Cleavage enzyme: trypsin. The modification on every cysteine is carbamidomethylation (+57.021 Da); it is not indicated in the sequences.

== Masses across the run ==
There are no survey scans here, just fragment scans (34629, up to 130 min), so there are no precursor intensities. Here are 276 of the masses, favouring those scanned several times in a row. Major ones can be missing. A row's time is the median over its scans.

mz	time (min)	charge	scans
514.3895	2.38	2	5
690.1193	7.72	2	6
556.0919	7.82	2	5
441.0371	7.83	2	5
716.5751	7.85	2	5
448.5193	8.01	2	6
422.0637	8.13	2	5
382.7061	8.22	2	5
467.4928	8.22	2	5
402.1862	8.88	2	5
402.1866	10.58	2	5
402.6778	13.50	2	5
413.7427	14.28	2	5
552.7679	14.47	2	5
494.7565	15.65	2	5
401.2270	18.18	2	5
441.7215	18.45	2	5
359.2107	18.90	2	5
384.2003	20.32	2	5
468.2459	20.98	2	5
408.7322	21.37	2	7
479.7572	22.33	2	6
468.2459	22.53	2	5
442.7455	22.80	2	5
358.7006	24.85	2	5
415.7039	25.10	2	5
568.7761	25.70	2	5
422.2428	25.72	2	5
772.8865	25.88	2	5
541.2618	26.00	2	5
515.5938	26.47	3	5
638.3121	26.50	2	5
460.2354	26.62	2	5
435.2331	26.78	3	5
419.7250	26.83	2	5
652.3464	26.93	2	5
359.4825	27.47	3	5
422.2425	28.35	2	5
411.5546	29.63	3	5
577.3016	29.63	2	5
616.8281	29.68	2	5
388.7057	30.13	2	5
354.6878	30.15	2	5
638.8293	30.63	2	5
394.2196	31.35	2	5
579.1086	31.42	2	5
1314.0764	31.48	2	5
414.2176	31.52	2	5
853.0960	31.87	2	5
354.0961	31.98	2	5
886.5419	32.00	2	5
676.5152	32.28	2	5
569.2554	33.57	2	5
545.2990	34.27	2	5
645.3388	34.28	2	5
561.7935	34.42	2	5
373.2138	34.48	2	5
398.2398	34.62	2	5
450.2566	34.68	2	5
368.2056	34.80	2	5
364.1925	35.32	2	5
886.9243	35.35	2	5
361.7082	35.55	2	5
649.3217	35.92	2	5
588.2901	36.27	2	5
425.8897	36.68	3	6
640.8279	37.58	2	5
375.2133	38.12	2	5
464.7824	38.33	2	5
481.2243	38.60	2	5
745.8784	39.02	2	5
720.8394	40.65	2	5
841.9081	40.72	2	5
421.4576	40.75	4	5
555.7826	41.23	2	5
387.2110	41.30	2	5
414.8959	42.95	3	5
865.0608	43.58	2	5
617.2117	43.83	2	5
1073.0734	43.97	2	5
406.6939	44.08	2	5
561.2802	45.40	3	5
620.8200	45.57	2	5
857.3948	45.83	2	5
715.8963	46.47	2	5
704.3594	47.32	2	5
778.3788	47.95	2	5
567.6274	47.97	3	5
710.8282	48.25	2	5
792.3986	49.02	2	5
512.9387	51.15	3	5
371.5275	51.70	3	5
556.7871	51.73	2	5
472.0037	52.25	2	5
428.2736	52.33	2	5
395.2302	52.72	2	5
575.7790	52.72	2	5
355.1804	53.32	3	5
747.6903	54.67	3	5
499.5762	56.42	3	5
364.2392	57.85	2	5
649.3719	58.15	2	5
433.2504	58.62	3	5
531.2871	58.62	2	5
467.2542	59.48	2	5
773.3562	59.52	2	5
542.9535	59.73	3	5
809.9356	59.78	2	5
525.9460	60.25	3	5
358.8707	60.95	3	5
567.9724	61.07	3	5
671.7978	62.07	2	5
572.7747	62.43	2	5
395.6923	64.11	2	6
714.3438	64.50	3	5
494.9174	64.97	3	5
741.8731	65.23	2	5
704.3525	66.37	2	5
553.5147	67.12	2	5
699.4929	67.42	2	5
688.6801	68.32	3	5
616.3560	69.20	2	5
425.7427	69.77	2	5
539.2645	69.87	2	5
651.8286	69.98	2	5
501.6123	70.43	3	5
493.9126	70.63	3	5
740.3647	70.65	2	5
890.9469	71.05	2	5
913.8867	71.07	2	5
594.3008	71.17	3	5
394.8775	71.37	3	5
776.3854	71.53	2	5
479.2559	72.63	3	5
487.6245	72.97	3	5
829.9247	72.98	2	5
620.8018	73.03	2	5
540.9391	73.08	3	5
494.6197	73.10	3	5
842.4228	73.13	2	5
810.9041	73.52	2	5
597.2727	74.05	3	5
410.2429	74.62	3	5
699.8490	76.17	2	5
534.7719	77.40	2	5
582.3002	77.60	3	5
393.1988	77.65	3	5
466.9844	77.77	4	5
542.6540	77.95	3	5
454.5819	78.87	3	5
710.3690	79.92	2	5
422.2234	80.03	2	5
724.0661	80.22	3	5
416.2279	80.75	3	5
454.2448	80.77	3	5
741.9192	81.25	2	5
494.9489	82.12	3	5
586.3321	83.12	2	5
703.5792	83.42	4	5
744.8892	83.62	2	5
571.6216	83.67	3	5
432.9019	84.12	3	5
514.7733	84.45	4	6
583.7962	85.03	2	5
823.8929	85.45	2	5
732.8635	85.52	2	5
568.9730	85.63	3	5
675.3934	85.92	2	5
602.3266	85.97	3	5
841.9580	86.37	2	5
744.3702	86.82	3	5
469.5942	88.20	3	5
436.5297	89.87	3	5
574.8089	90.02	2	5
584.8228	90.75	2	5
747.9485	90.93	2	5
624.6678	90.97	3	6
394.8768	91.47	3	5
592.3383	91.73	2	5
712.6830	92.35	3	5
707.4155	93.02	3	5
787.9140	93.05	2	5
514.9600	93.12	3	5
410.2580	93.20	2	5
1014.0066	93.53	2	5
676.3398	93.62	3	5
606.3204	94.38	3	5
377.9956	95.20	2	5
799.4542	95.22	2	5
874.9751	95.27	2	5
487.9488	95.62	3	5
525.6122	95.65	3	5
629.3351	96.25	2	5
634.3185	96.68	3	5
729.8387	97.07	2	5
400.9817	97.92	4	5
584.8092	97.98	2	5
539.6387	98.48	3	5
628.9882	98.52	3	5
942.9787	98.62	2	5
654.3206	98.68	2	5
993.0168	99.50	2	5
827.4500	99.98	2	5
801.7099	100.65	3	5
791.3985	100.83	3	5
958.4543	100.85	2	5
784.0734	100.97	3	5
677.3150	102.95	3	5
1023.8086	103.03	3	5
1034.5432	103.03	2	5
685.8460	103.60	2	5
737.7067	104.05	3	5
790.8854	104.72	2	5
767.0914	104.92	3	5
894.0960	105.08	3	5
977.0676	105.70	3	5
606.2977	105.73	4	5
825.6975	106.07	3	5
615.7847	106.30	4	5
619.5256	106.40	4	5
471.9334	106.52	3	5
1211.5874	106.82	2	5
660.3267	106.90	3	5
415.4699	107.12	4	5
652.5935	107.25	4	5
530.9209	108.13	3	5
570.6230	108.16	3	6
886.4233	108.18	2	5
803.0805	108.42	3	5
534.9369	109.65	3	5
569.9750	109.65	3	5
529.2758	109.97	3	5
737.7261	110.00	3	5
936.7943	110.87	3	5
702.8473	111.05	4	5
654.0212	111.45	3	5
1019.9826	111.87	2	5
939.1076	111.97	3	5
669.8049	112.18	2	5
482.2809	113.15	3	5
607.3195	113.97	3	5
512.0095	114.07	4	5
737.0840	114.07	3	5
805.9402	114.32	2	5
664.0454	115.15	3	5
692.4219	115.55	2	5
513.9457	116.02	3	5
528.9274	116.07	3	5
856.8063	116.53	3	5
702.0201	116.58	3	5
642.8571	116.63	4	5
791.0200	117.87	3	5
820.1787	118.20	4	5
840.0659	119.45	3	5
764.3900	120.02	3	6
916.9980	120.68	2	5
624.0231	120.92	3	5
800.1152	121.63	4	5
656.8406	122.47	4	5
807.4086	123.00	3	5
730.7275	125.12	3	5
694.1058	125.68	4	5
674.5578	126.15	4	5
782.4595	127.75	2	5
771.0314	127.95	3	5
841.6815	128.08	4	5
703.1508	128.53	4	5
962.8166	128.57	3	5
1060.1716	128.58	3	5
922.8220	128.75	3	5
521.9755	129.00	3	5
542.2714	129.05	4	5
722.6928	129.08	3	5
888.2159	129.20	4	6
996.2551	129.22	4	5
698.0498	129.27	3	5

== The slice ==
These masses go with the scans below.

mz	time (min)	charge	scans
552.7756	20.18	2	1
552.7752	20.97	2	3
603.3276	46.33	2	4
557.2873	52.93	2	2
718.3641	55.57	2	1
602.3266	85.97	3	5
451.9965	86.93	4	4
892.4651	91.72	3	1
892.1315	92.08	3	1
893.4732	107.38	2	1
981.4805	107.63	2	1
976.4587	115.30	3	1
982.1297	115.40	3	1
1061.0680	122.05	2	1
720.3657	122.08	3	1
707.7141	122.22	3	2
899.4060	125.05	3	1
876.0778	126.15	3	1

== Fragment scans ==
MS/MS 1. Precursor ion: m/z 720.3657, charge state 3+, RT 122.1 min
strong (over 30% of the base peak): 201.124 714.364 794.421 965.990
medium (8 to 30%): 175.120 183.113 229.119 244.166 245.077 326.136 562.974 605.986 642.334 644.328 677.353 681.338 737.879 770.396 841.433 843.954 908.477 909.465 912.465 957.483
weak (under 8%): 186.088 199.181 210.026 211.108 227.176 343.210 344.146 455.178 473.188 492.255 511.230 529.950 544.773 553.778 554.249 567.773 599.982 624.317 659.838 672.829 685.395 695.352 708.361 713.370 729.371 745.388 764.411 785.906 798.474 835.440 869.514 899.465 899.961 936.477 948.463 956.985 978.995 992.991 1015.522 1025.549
Explained peaks: no assignments
Hits: unidentified

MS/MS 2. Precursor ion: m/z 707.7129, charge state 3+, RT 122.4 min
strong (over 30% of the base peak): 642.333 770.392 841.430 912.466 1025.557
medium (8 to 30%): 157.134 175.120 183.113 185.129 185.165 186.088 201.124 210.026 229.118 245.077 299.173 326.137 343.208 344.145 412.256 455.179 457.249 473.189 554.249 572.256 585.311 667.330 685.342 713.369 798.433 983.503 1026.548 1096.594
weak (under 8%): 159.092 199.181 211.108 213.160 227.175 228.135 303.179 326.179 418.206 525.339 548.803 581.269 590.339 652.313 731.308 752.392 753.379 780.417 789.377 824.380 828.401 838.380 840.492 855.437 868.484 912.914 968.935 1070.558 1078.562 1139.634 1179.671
Explained peaks:
  770.39 y8
  841.43 y9
  912.47 y10
  642.33 y6
  1025.56 y11
  713.37 y7
  201.12 a2
  685.34 b6
  175.12 y1
  983.50 b9
  245.08 internal DE
  572.26 b5
  554.25 b5-18
  1096.59 b10
  344.15 b3
  343.21 y3
  299.17 internal LGQ
  186.09 internal GQ
  457.25 y4
  473.19 b4
  455.18 b4-18
  185.17 internal VI-28
  667.33 b6-18
  798.43 b7
  229.12 b2
  585.31 y5
  157.13 internal LA-28
  412.26 internal ILGQ
  185.13 internal LA
  326.14 b3-18
  199.18 internal IL-28
  211.11 b2-18
  780.42 b7-18
  227.18 internal IL
  326.18 y3-17
  213.16 internal VI
Hits:
  EVDEVILGQILAAGAGQNPAR 99%

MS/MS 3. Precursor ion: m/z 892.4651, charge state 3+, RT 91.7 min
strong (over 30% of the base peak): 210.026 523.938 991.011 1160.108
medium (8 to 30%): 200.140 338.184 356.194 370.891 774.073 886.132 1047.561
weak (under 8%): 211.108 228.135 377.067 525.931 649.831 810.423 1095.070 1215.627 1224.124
Explained peaks:
  1160.11 y22^2+
  991.01 y18^2+
  886.13 precursor-18^3+
  1047.56 y19^2+
  338.18 b3-18
  200.14 a2
  356.19 b3
  1215.63 y23-17^2+
  1224.12 y23^2+
  211.11 b2-17
  228.14 b2
Hits:
  QVQPGALSISQATESGTVYRPSEIR selected as M+1 60%

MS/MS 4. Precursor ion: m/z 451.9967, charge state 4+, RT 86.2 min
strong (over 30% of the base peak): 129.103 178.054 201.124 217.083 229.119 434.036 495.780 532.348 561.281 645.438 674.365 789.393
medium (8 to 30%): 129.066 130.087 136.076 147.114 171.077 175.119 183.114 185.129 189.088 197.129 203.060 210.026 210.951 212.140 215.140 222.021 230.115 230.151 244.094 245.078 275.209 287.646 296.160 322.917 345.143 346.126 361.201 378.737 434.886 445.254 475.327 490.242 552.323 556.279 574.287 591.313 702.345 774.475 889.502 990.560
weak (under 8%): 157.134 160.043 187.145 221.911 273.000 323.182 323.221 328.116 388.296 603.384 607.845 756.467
Explained peaks:
  129.10 y1-18
  532.35 y5
  495.78 y9^2+
  645.44 y6
  774.48 y7
  889.50 y8
  147.11 y1
  230.15 b2
  445.25 y8^2+
  702.35 b6
  275.21 y2
  346.13 internal TDE
  475.33 y4
  378.74 y7-18^2+
  574.29 b5
  990.56 y9
  287.65 b5^2+
  552.32 y10^2+
  130.09 y1-17
  556.28 b5-18
  212.14 b2-18
  345.14 internal TQD
  756.47 y7-18
  388.30 y3
  323.22 y6^2+
  328.12 internal TDE-18
Hits:
  TKTQDQLTDELGSLKK 99%

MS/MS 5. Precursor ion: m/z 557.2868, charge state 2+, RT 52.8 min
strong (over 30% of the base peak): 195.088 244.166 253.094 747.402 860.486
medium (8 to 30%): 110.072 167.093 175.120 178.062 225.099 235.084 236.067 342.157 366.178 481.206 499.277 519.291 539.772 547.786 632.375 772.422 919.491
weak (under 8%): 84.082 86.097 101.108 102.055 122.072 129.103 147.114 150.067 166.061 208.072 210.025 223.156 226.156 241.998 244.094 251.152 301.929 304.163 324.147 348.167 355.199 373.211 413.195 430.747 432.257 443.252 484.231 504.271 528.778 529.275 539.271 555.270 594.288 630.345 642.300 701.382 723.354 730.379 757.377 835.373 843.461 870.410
Explained peaks:
  195.09 b2
  244.17 y2
  342.16 b3
  919.49 y9
  167.09 a2
  110.07 imm H
  772.42 y8
  129.10 y1-18
  355.20 y3-18
  701.38 y7
  413.20 b4
  226.16 y2-18
  147.11 y1
  484.23 b5
  630.35 y6
  555.27 b6
  642.30 b7
  84.08 imm K-17
  529.28 y10^2+ iso1
  870.41 b9
  324.15 b3-18
  528.78 y10^2+
  373.21 y3
  102.06 imm E
  723.35 b8-18
  101.11 imm K
Hits:
  GHFAAASVEPK 99%
Another precursor seems to contribute: DHIDLSKER (2+), giving y1 175.12, b2 253.09, y2 304.16, b3 366.18, y3 432.26, b4 481.21, y4 519.29, b5 594.29, y5 632.38, y6 747.40, y7 860.49

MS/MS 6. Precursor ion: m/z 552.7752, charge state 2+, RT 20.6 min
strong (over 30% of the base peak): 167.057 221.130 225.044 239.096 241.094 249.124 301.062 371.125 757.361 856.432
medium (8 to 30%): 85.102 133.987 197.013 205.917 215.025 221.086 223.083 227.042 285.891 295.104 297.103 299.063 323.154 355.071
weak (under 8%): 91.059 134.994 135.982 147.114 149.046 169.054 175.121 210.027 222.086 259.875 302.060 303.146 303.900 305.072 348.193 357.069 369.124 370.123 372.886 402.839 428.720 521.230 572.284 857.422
Explained peaks:
  221.13 a2
  249.12 b2
  757.36 y8
  856.43 y9
  572.28 y6
  147.11 y1
  348.19 b3
  428.72 y9^2+
Hits:
  TFVGQSGSGHK 90%

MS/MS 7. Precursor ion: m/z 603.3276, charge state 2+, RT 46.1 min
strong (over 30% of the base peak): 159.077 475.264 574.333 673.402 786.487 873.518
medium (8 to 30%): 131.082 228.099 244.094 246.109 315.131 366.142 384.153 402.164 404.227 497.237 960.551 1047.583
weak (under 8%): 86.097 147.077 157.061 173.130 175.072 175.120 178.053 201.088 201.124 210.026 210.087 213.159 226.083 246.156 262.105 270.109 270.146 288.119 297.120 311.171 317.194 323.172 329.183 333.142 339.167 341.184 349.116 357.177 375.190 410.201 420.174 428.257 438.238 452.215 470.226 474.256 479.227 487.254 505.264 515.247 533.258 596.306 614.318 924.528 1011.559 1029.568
Explained peaks:
  673.40 y7
  574.33 y6
  159.08 b2
  475.26 y5
  786.49 y8
  873.52 y9
  131.08 a2
  1047.58 y11
  960.55 y10
  404.23 y4
  246.11 b3
  315.13 b4-18
  402.16 b5-18
  228.10 b3-18
  244.09 internal SSS-18
  175.12 y1
  86.10 imm L/I
  317.19 y3
  515.25 b6-18
  157.06 internal SS-18
  246.16 y2
  533.26 b6
  614.32 b7-18
  420.17 b5
  175.07 internal SS
  173.13 internal SI-28
  375.19 internal SSSI
  333.14 b4
  147.08 internal SS-28
  505.26 a6
  201.12 internal SI
  329.18 internal VASA
  262.11 internal SSS
  428.26 y9-18^2+
  1029.57 y11-18
  213.16 internal IV
Hits:
  SASSSIVVASAAR 99%

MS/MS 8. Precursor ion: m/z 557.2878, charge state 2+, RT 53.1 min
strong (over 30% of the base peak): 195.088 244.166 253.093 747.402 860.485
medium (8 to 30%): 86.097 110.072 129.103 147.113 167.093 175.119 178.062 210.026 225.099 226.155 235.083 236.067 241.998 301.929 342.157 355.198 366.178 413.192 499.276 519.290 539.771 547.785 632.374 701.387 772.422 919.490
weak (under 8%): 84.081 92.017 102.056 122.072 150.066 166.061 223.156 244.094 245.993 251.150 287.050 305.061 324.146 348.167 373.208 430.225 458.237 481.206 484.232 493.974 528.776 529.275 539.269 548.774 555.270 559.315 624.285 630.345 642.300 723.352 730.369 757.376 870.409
Same precursor as scan 5 and at about the same time. Shared peaks include scan 5's y1, y2, y3, y6, y7, y8, y9 and y10^2+.
Explained peaks:
  195.09 b2
  244.17 y2
  342.16 b3
  919.49 y9
  167.09 a2
  772.42 y8
  110.07 imm H
  129.10 y1-18
  355.20 y3-18
  147.11 y1
  226.16 y2-18
  701.39 y7
  413.19 b4
  84.08 imm K-17
  484.23 b5
  642.30 b7
  555.27 b6
  324.15 b3-18
  373.21 y3
  630.35 y6
  559.32 y5
  870.41 b9
  102.06 imm E
  548.77 precursor-17^2+
  723.35 b8-18
  528.78 y10^2+
  624.29 b7-18
Hits:
  GHFAAASVEPK 99%

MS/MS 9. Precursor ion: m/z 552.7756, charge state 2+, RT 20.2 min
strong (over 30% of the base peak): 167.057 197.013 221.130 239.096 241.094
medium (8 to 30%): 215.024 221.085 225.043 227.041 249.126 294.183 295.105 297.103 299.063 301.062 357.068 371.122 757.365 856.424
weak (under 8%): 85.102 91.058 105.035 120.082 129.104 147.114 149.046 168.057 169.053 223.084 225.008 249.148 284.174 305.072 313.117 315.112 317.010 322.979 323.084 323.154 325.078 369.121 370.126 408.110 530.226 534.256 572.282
Same precursor as scan 6 and at about the same time. Recurring here: that scan's b2, y1, y6, y8 and y9.
Explained peaks:
  221.13 a2
  757.37 y8
  249.13 b2
  856.42 y9
  572.28 y6
  147.11 y1
  129.10 y1-18
  284.17 y2
  120.08 imm F
Hits:
  TFVGQSGSGHK 99%

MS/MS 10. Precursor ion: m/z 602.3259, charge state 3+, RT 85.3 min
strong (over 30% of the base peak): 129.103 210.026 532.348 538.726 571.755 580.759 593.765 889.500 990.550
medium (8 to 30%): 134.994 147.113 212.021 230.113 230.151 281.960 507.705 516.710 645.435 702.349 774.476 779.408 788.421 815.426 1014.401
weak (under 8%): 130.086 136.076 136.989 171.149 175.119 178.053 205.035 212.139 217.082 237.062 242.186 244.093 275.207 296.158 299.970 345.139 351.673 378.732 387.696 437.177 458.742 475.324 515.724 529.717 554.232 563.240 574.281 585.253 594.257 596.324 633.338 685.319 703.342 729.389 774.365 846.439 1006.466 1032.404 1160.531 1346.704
The same neutral mass as scan 4, at another charge. The peaks in common include that scan's y1, y2, y4, y5, y6, y7, y8 and y9.
Explained peaks:
  129.10 y1-18
  990.55 y9
  532.35 y5
  889.50 y8
  645.44 y6
  230.15 b2
  788.42 y14^2+
  702.35 b6
  147.11 y1
  774.48 y7
  815.43 b7
  779.41 y14-18^2+
  1160.53 b10
  685.32 b6-17
  275.21 y2
  574.28 b5
  212.14 b2-18
  1346.70 y12
  130.09 y1-17
  458.74 b8^2+
  351.67 b6^2+
  475.32 y4
  596.32 precursor-18^3+
  729.39 y13-17^2+
  345.14 internal TQD
  378.73 y7-18^2+
Hits:
  TKTQDQLTDELGSLKK 99%

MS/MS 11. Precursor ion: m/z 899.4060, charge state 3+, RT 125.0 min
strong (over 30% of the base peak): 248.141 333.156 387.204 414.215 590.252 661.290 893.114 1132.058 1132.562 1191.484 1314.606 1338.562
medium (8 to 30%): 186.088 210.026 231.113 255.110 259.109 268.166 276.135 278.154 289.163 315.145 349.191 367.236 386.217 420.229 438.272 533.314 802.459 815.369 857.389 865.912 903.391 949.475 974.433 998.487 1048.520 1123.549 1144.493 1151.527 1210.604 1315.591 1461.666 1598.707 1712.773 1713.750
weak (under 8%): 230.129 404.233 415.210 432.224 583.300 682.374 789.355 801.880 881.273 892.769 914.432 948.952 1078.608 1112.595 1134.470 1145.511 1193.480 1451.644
Explained peaks:
  1191.48 y11
  1338.56 y12
  661.29 y6
  590.25 y5
  289.16 y2
  903.39 y8
  974.43 y9
  186.09 b2
  255.11 b3-18
  1144.49 b11
  815.37 b8
  914.43 b9
  1134.47 y10
  789.36 y7
  1451.64 y13
Hits:
  NASVDWAAVDDVIFGCANQAGEDNR selected as M+2 99%

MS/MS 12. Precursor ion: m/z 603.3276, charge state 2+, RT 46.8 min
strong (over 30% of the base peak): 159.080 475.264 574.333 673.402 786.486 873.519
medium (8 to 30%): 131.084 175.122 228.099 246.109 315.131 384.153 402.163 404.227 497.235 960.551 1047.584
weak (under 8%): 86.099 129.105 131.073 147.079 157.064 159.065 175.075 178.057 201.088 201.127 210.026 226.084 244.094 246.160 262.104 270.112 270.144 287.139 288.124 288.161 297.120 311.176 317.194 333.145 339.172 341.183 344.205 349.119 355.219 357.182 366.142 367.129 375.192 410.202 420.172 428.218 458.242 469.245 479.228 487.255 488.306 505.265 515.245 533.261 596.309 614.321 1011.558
Same precursor as scan 7. Shared peaks include scan 7's y4, y5, y6, y7, y8, y9, y10 and y11.
Explained peaks:
  673.40 y7
  574.33 y6
  475.26 y5
  786.49 y8
  873.52 y9
  1047.58 y11
  960.55 y10
  404.23 y4
  246.11 b3
  402.16 b5-18
  315.13 b4-18
  228.10 b3-18
  175.12 y1
  244.09 internal SSS-18
  515.25 b6-18
  317.19 y3
  86.10 imm L/I
  420.17 b5
  614.32 b7-18
  375.19 internal SSSI
  262.10 internal SSS
  505.27 a6
  333.15 b4
  533.26 b6
  246.16 y2
  458.24 y5-17
Hits:
  SASSSIVVASAAR 99%

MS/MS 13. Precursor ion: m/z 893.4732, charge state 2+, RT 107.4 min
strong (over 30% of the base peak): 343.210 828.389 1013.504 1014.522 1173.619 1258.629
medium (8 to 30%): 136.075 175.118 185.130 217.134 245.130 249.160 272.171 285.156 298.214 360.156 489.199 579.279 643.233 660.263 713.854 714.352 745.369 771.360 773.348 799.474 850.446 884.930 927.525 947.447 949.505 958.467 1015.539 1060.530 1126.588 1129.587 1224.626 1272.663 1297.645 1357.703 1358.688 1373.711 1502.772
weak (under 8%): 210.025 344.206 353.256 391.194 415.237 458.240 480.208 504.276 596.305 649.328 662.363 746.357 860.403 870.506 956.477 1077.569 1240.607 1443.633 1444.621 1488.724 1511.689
Explained peaks:
  1258.63 y12
  298.21 b3
  799.47 y7
  1357.70 y13
  1129.59 y11
  360.16 internal MVE
  927.53 y9
  185.13 b2
  175.12 y1
  1240.61 y12-18
  1488.72 y14
  391.19 y3
  504.28 y4
  415.24 internal ALMV
  870.51 y8
Hits:
  LALMVEDSGAPVVLSER 99%

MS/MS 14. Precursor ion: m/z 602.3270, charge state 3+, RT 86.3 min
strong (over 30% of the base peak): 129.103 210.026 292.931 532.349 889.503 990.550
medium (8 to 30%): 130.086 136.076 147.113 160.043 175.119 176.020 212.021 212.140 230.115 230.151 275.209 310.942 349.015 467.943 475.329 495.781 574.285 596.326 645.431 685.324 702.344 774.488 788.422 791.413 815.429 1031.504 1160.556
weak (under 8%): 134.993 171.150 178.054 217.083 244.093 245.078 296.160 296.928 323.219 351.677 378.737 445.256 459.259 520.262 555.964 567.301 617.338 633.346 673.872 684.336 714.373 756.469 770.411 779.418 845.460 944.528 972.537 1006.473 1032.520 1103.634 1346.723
The same neutral mass as scan 4, at another charge and at about the same time. Recurring here: scan 4's y4, y5, y6, y6^2+, y8, y8^2+, y9 and y9^2+.
Explained peaks:
  129.10 y1-18
  532.35 y5
  889.50 y8
  990.55 y9
  645.43 y6
  230.15 b2
  702.34 b6
  788.42 y14^2+
  815.43 b7
  1160.56 b10
  574.29 b5
  230.12 internal TQ
  275.21 y2
  147.11 y1
  495.78 y9^2+
  130.09 y1-17
  596.33 precursor-18^3+
  685.32 b6-17
  475.33 y4
  212.14 b2-18
  1031.50 b9
  244.09 internal QD
  1346.72 y12
  972.54 y9-18
  684.34 b6-18
  217.08 internal TD
  756.47 y7-18
  1103.63 y10
  378.74 y7-18^2+
  245.08 internal DE
  779.42 y14-18^2+
  323.22 y6^2+
  459.26 b4
  445.26 y8^2+
  351.68 b6^2+
Hits:
  TKTQDQLTDELGSLKK 99%

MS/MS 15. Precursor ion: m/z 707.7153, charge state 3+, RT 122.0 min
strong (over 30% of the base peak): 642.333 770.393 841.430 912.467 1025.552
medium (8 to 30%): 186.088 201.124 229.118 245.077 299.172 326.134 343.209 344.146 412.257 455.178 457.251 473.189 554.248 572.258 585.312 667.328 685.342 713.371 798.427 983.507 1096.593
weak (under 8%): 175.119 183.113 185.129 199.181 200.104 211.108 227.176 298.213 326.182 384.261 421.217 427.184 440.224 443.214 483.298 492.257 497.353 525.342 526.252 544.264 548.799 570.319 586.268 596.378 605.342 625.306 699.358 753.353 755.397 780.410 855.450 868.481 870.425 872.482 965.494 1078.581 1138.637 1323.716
Same precursor as scan 2 and at about the same time. The peaks in common include that scan's y4, y5, y6, y7, y8, y9, y10 and y11.
Explained peaks:
  770.39 y8
  912.47 y10
  841.43 y9
  642.33 y6
  1025.55 y11
  983.51 b9
  713.37 y7
  685.34 b6
  245.08 internal DE
  201.12 a2
  572.26 b5
  299.17 internal LGQ
  1096.59 b10
  344.15 b3
  554.25 b5-18
  343.21 y3
  473.19 b4
  798.43 b7
  455.18 b4-18
  457.25 y4
  186.09 internal GQ
  667.33 b6-18
  412.26 internal ILGQ
  585.31 y5
  326.13 b3-18
  229.12 b2
  1138.64 y12
  175.12 y1
  211.11 b2-18
  227.18 internal IL
  855.45 b8
  780.41 b7-18
  326.18 y3-17
  185.13 internal LA
  1078.58 b10-18
  544.26 a5
  1323.72 y14
  421.22 y9^2+
  200.10 internal AAG
  440.22 y4-17
  199.18 internal IL-28
  965.49 b9-18
  443.21 internal VDEV
  625.31 y6-17
  298.21 internal ILA
Hits:
  EVDEVILGQILAAGAGQNPAR 99%

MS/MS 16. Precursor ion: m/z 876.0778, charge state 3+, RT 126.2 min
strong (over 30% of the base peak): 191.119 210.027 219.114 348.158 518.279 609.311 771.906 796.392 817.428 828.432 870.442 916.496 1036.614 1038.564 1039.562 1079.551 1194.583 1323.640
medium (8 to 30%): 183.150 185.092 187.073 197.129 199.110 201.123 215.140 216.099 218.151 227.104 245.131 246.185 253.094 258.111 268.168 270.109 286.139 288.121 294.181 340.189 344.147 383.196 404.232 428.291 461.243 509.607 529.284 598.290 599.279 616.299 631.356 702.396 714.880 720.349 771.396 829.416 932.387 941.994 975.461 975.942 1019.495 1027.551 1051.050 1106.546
Explained peaks:
  817.43 y7
  1194.58 y10
  916.50 y8
  518.28 y4
  1323.64 y11
  1079.55 y9
  288.12 b3
  598.29 b6-18
  702.40 y6
  201.12 y2-17
  631.36 y5
  599.28 b6-17
  616.30 b6
  270.11 b3-18
  218.15 y2
  187.07 b2
  404.23 y3
  383.20 b4-18
  344.15 internal VED
Hits:
  GETINTPSMLCVEDYVDALNWAK 99%

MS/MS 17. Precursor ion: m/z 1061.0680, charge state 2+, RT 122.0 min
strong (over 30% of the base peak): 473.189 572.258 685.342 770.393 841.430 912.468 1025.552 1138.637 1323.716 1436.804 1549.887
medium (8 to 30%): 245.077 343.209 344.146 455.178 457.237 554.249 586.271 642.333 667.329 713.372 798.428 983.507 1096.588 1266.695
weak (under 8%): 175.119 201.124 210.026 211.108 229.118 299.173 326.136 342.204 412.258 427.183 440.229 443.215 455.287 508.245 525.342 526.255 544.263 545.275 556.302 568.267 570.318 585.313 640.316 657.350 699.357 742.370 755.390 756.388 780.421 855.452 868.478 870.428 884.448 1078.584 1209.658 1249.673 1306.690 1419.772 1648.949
Same neutral mass as scan 15, in a different charge state and at about the same time. Shared peaks include that scan's y6, y7, y8, y9, y10, y11, y12 and y14.
Explained peaks:
  1323.72 y14
  1025.55 y11
  770.39 y8
  912.47 y10
  1436.80 y15
  841.43 y9
  572.26 b5
  1138.64 y12
  1549.89 y16
  685.34 b6
  473.19 b4
  344.15 b3
  1266.70 y13
  642.33 y6
  554.25 b5-18
  343.21 y3
  245.08 internal DE
  455.18 b4-18
  983.51 b9
  798.43 b7
  1096.59 b10
  713.37 y7
  667.33 b6-18
  544.26 a5
  326.14 b3-18
  443.22 internal VDEV
  229.12 b2
  342.20 internal EVI
  175.12 y1
  1306.69 y14-17
  855.45 b8
  657.35 a6
  585.31 y5
  412.26 internal ILGQ
  1648.95 y17
  1249.67 y13-17
  1419.77 y15-17
  1078.58 b10-18
  201.12 a2
  299.17 internal LGQ
  780.42 b7-18
  455.29 internal EVIL
  440.23 y4-17
  211.11 b2-18
Hits:
  EVDEVILGQILAAGAGQNPAR 99%

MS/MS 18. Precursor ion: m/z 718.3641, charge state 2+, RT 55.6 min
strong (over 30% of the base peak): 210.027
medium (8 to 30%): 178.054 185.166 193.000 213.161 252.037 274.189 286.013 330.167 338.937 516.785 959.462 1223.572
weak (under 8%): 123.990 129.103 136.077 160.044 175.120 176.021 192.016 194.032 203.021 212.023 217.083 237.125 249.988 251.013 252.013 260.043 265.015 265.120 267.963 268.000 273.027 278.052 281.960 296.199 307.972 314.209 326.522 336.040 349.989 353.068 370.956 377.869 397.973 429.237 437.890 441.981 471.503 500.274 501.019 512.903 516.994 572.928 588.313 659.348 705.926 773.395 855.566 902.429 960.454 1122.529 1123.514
Explained peaks:
  1223.57 y11
  185.17 a2
  959.46 y9
  213.16 b2
  274.19 y2
  1122.53 y10
  773.40 y7
  175.12 y1
  314.21 b3
  296.20 b3-18
  659.35 y6
  588.31 y5
  136.08 imm Y
Hits:
  VITYGENAQADVR 99%

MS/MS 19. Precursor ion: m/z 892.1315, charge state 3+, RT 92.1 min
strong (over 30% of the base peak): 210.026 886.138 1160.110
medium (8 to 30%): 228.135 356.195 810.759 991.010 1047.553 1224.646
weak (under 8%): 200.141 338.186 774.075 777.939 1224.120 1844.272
Explained peaks:
  1160.11 y22^2+
  886.14 precursor-18^3+
  991.01 y18^2+
  1047.55 y19^2+
  228.14 b2
  356.20 b3
  200.14 a2
  338.19 b3-18
Hits:
  QVQPGALSISQATESGTVYRPSEIR 60%

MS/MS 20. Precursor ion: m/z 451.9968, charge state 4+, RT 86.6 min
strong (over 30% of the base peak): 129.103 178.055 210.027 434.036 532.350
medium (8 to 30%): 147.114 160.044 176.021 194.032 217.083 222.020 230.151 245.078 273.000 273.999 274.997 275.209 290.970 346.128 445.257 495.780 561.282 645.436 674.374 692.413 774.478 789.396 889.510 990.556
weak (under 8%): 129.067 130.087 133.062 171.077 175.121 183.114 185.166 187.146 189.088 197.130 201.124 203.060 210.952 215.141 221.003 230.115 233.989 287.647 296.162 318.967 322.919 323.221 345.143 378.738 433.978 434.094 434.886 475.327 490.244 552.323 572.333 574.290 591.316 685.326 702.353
The same precursor as scan 4 and at about the same time. The peaks in common include scan 4's y6, y6^2+, y7, y8, y8^2+, y9, y9^2+ and y10^2+.
Explained peaks:
  129.10 y1-18
  532.35 y5
  495.78 y9^2+
  645.44 y6
  774.48 y7
  889.51 y8
  147.11 y1
  230.15 b2
  445.26 y8^2+
  275.21 y2
  346.13 internal TDE
  990.56 y9
  552.32 y10^2+
  574.29 b5
  130.09 y1-17
  378.74 y7-18^2+
  702.35 b6
  287.65 b5^2+
  475.33 y4
  345.14 internal TQD
  685.33 b6-17
  323.22 y6^2+
Hits:
  TKTQDQLTDELGSLKK 99%

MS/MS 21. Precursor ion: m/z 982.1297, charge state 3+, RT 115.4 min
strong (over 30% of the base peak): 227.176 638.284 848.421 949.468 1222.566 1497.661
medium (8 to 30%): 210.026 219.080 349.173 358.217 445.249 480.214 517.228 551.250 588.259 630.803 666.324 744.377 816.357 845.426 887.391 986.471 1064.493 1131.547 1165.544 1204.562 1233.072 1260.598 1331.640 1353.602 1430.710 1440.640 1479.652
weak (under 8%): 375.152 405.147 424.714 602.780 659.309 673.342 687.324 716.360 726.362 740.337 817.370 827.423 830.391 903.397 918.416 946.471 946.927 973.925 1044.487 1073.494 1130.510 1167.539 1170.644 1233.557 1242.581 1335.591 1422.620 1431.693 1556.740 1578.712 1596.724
Explained peaks:
  1222.57 y12
  848.42 y8
  638.28 y6
  227.18 b2
  949.47 y9
  1064.49 y10
  1331.64 b13
  1165.54 y11
  349.17 y3
  1204.56 y12-18
  744.38 b7
  445.25 b4
  480.21 y4
  551.25 y5
  845.43 b8
  1260.60 b12
  358.22 b3
  1131.55 b11
  219.08 internal MS
  1430.71 b14
  602.78 y12-18^2+
  673.34 b6
  1556.74 b16-18
  946.47 b9
  1242.58 b12-18
  424.71 y8^2+
  827.42 b8-18
  375.15 internal GTDT
  726.36 b7-18
  405.15 internal AMSD
Hits:
  LLMSPMATTGQEAVGSM(ox)GTDTPISAMSDK selected as M+1 90%

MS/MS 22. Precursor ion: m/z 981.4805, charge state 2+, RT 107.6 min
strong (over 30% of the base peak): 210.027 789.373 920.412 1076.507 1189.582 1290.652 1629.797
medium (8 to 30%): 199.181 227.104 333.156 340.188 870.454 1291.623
Explained peaks:
  1076.51 y11
  789.37 y8
  1290.65 y13
  920.41 y9
  1629.80 y16
  1189.58 y12
  227.10 internal PE
  340.19 internal PEI
  333.16 b3
Hits:
  FGQPEITLGVMPGMGGSQR 90%

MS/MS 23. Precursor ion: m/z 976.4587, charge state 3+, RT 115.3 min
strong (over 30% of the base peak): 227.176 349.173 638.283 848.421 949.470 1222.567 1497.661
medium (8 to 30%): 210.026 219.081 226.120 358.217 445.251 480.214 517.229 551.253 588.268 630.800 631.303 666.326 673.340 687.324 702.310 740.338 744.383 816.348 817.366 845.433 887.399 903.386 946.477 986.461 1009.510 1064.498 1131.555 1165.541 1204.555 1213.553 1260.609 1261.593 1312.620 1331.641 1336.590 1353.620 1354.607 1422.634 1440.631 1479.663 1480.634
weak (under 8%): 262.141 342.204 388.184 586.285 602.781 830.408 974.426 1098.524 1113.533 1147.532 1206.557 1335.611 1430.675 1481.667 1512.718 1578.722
Explained peaks:
  1222.57 y12
  848.42 y8
  638.28 y6
  227.18 b2
  1497.66 y15
  949.47 y9
  349.17 y3
  445.25 b4
  1064.50 y10
  480.21 y4
  1204.56 y12-18
  1165.54 y11
  1479.66 y15-18
  744.38 b7
  1331.64 b13
  219.08 internal MS
  1480.63 y15-17
  551.25 y5
  1260.61 b12
  1353.62 y13
  845.43 b8
  946.48 b9
  1440.63 y14
  1131.56 b11
  358.22 b3
  673.34 b6
  1336.59 y13-17
  740.34 y15-18^2+
  1422.63 y14-18
  262.14 y2
  388.18 internal TTGQ
  602.78 y12-18^2+
  830.41 y8-18
  1113.53 b11-18
  1147.53 y11-18
  1335.61 y13-18
  1578.72 y16-18
Hits:
  LLMSPMATTGQEAVGSMGTDTPISAMSDK 99%

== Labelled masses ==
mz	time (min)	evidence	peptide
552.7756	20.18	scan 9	TFVGQSGSGHK
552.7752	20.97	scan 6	TFVGQSGSGHK
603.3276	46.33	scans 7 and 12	SASSSIVVASAAR
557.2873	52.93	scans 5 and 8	GHFAAASVEPK
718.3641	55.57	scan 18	VITYGENAQADVR
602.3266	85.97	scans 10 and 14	TKTQDQLTDELGSLKK
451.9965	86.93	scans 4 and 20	TKTQDQLTDELGSLKK
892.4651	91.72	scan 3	QVQPGALSISQATESGTVYRPSEIR selected as M+1 (uncertain)
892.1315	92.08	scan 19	QVQPGALSISQATESGTVYRPSEIR (uncertain)
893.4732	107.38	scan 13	LALMVEDSGAPVVLSER
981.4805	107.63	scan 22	FGQPEITLGVMPGMGGSQR
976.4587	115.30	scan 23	LLMSPMATTGQEAVGSMGTDTPISAMSDK
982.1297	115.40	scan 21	LLMSPMATTGQEAVGSM(ox)GTDTPISAMSDK selected as M+1
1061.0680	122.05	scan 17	EVDEVILGQILAAGAGQNPAR
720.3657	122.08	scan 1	unassigned
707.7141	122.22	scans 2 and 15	EVDEVILGQILAAGAGQNPAR
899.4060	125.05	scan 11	NASVDWAAVDDVIFGCANQAGEDNR selected as M+2
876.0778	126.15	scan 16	GETINTPSMLCVEDYVDALNWAK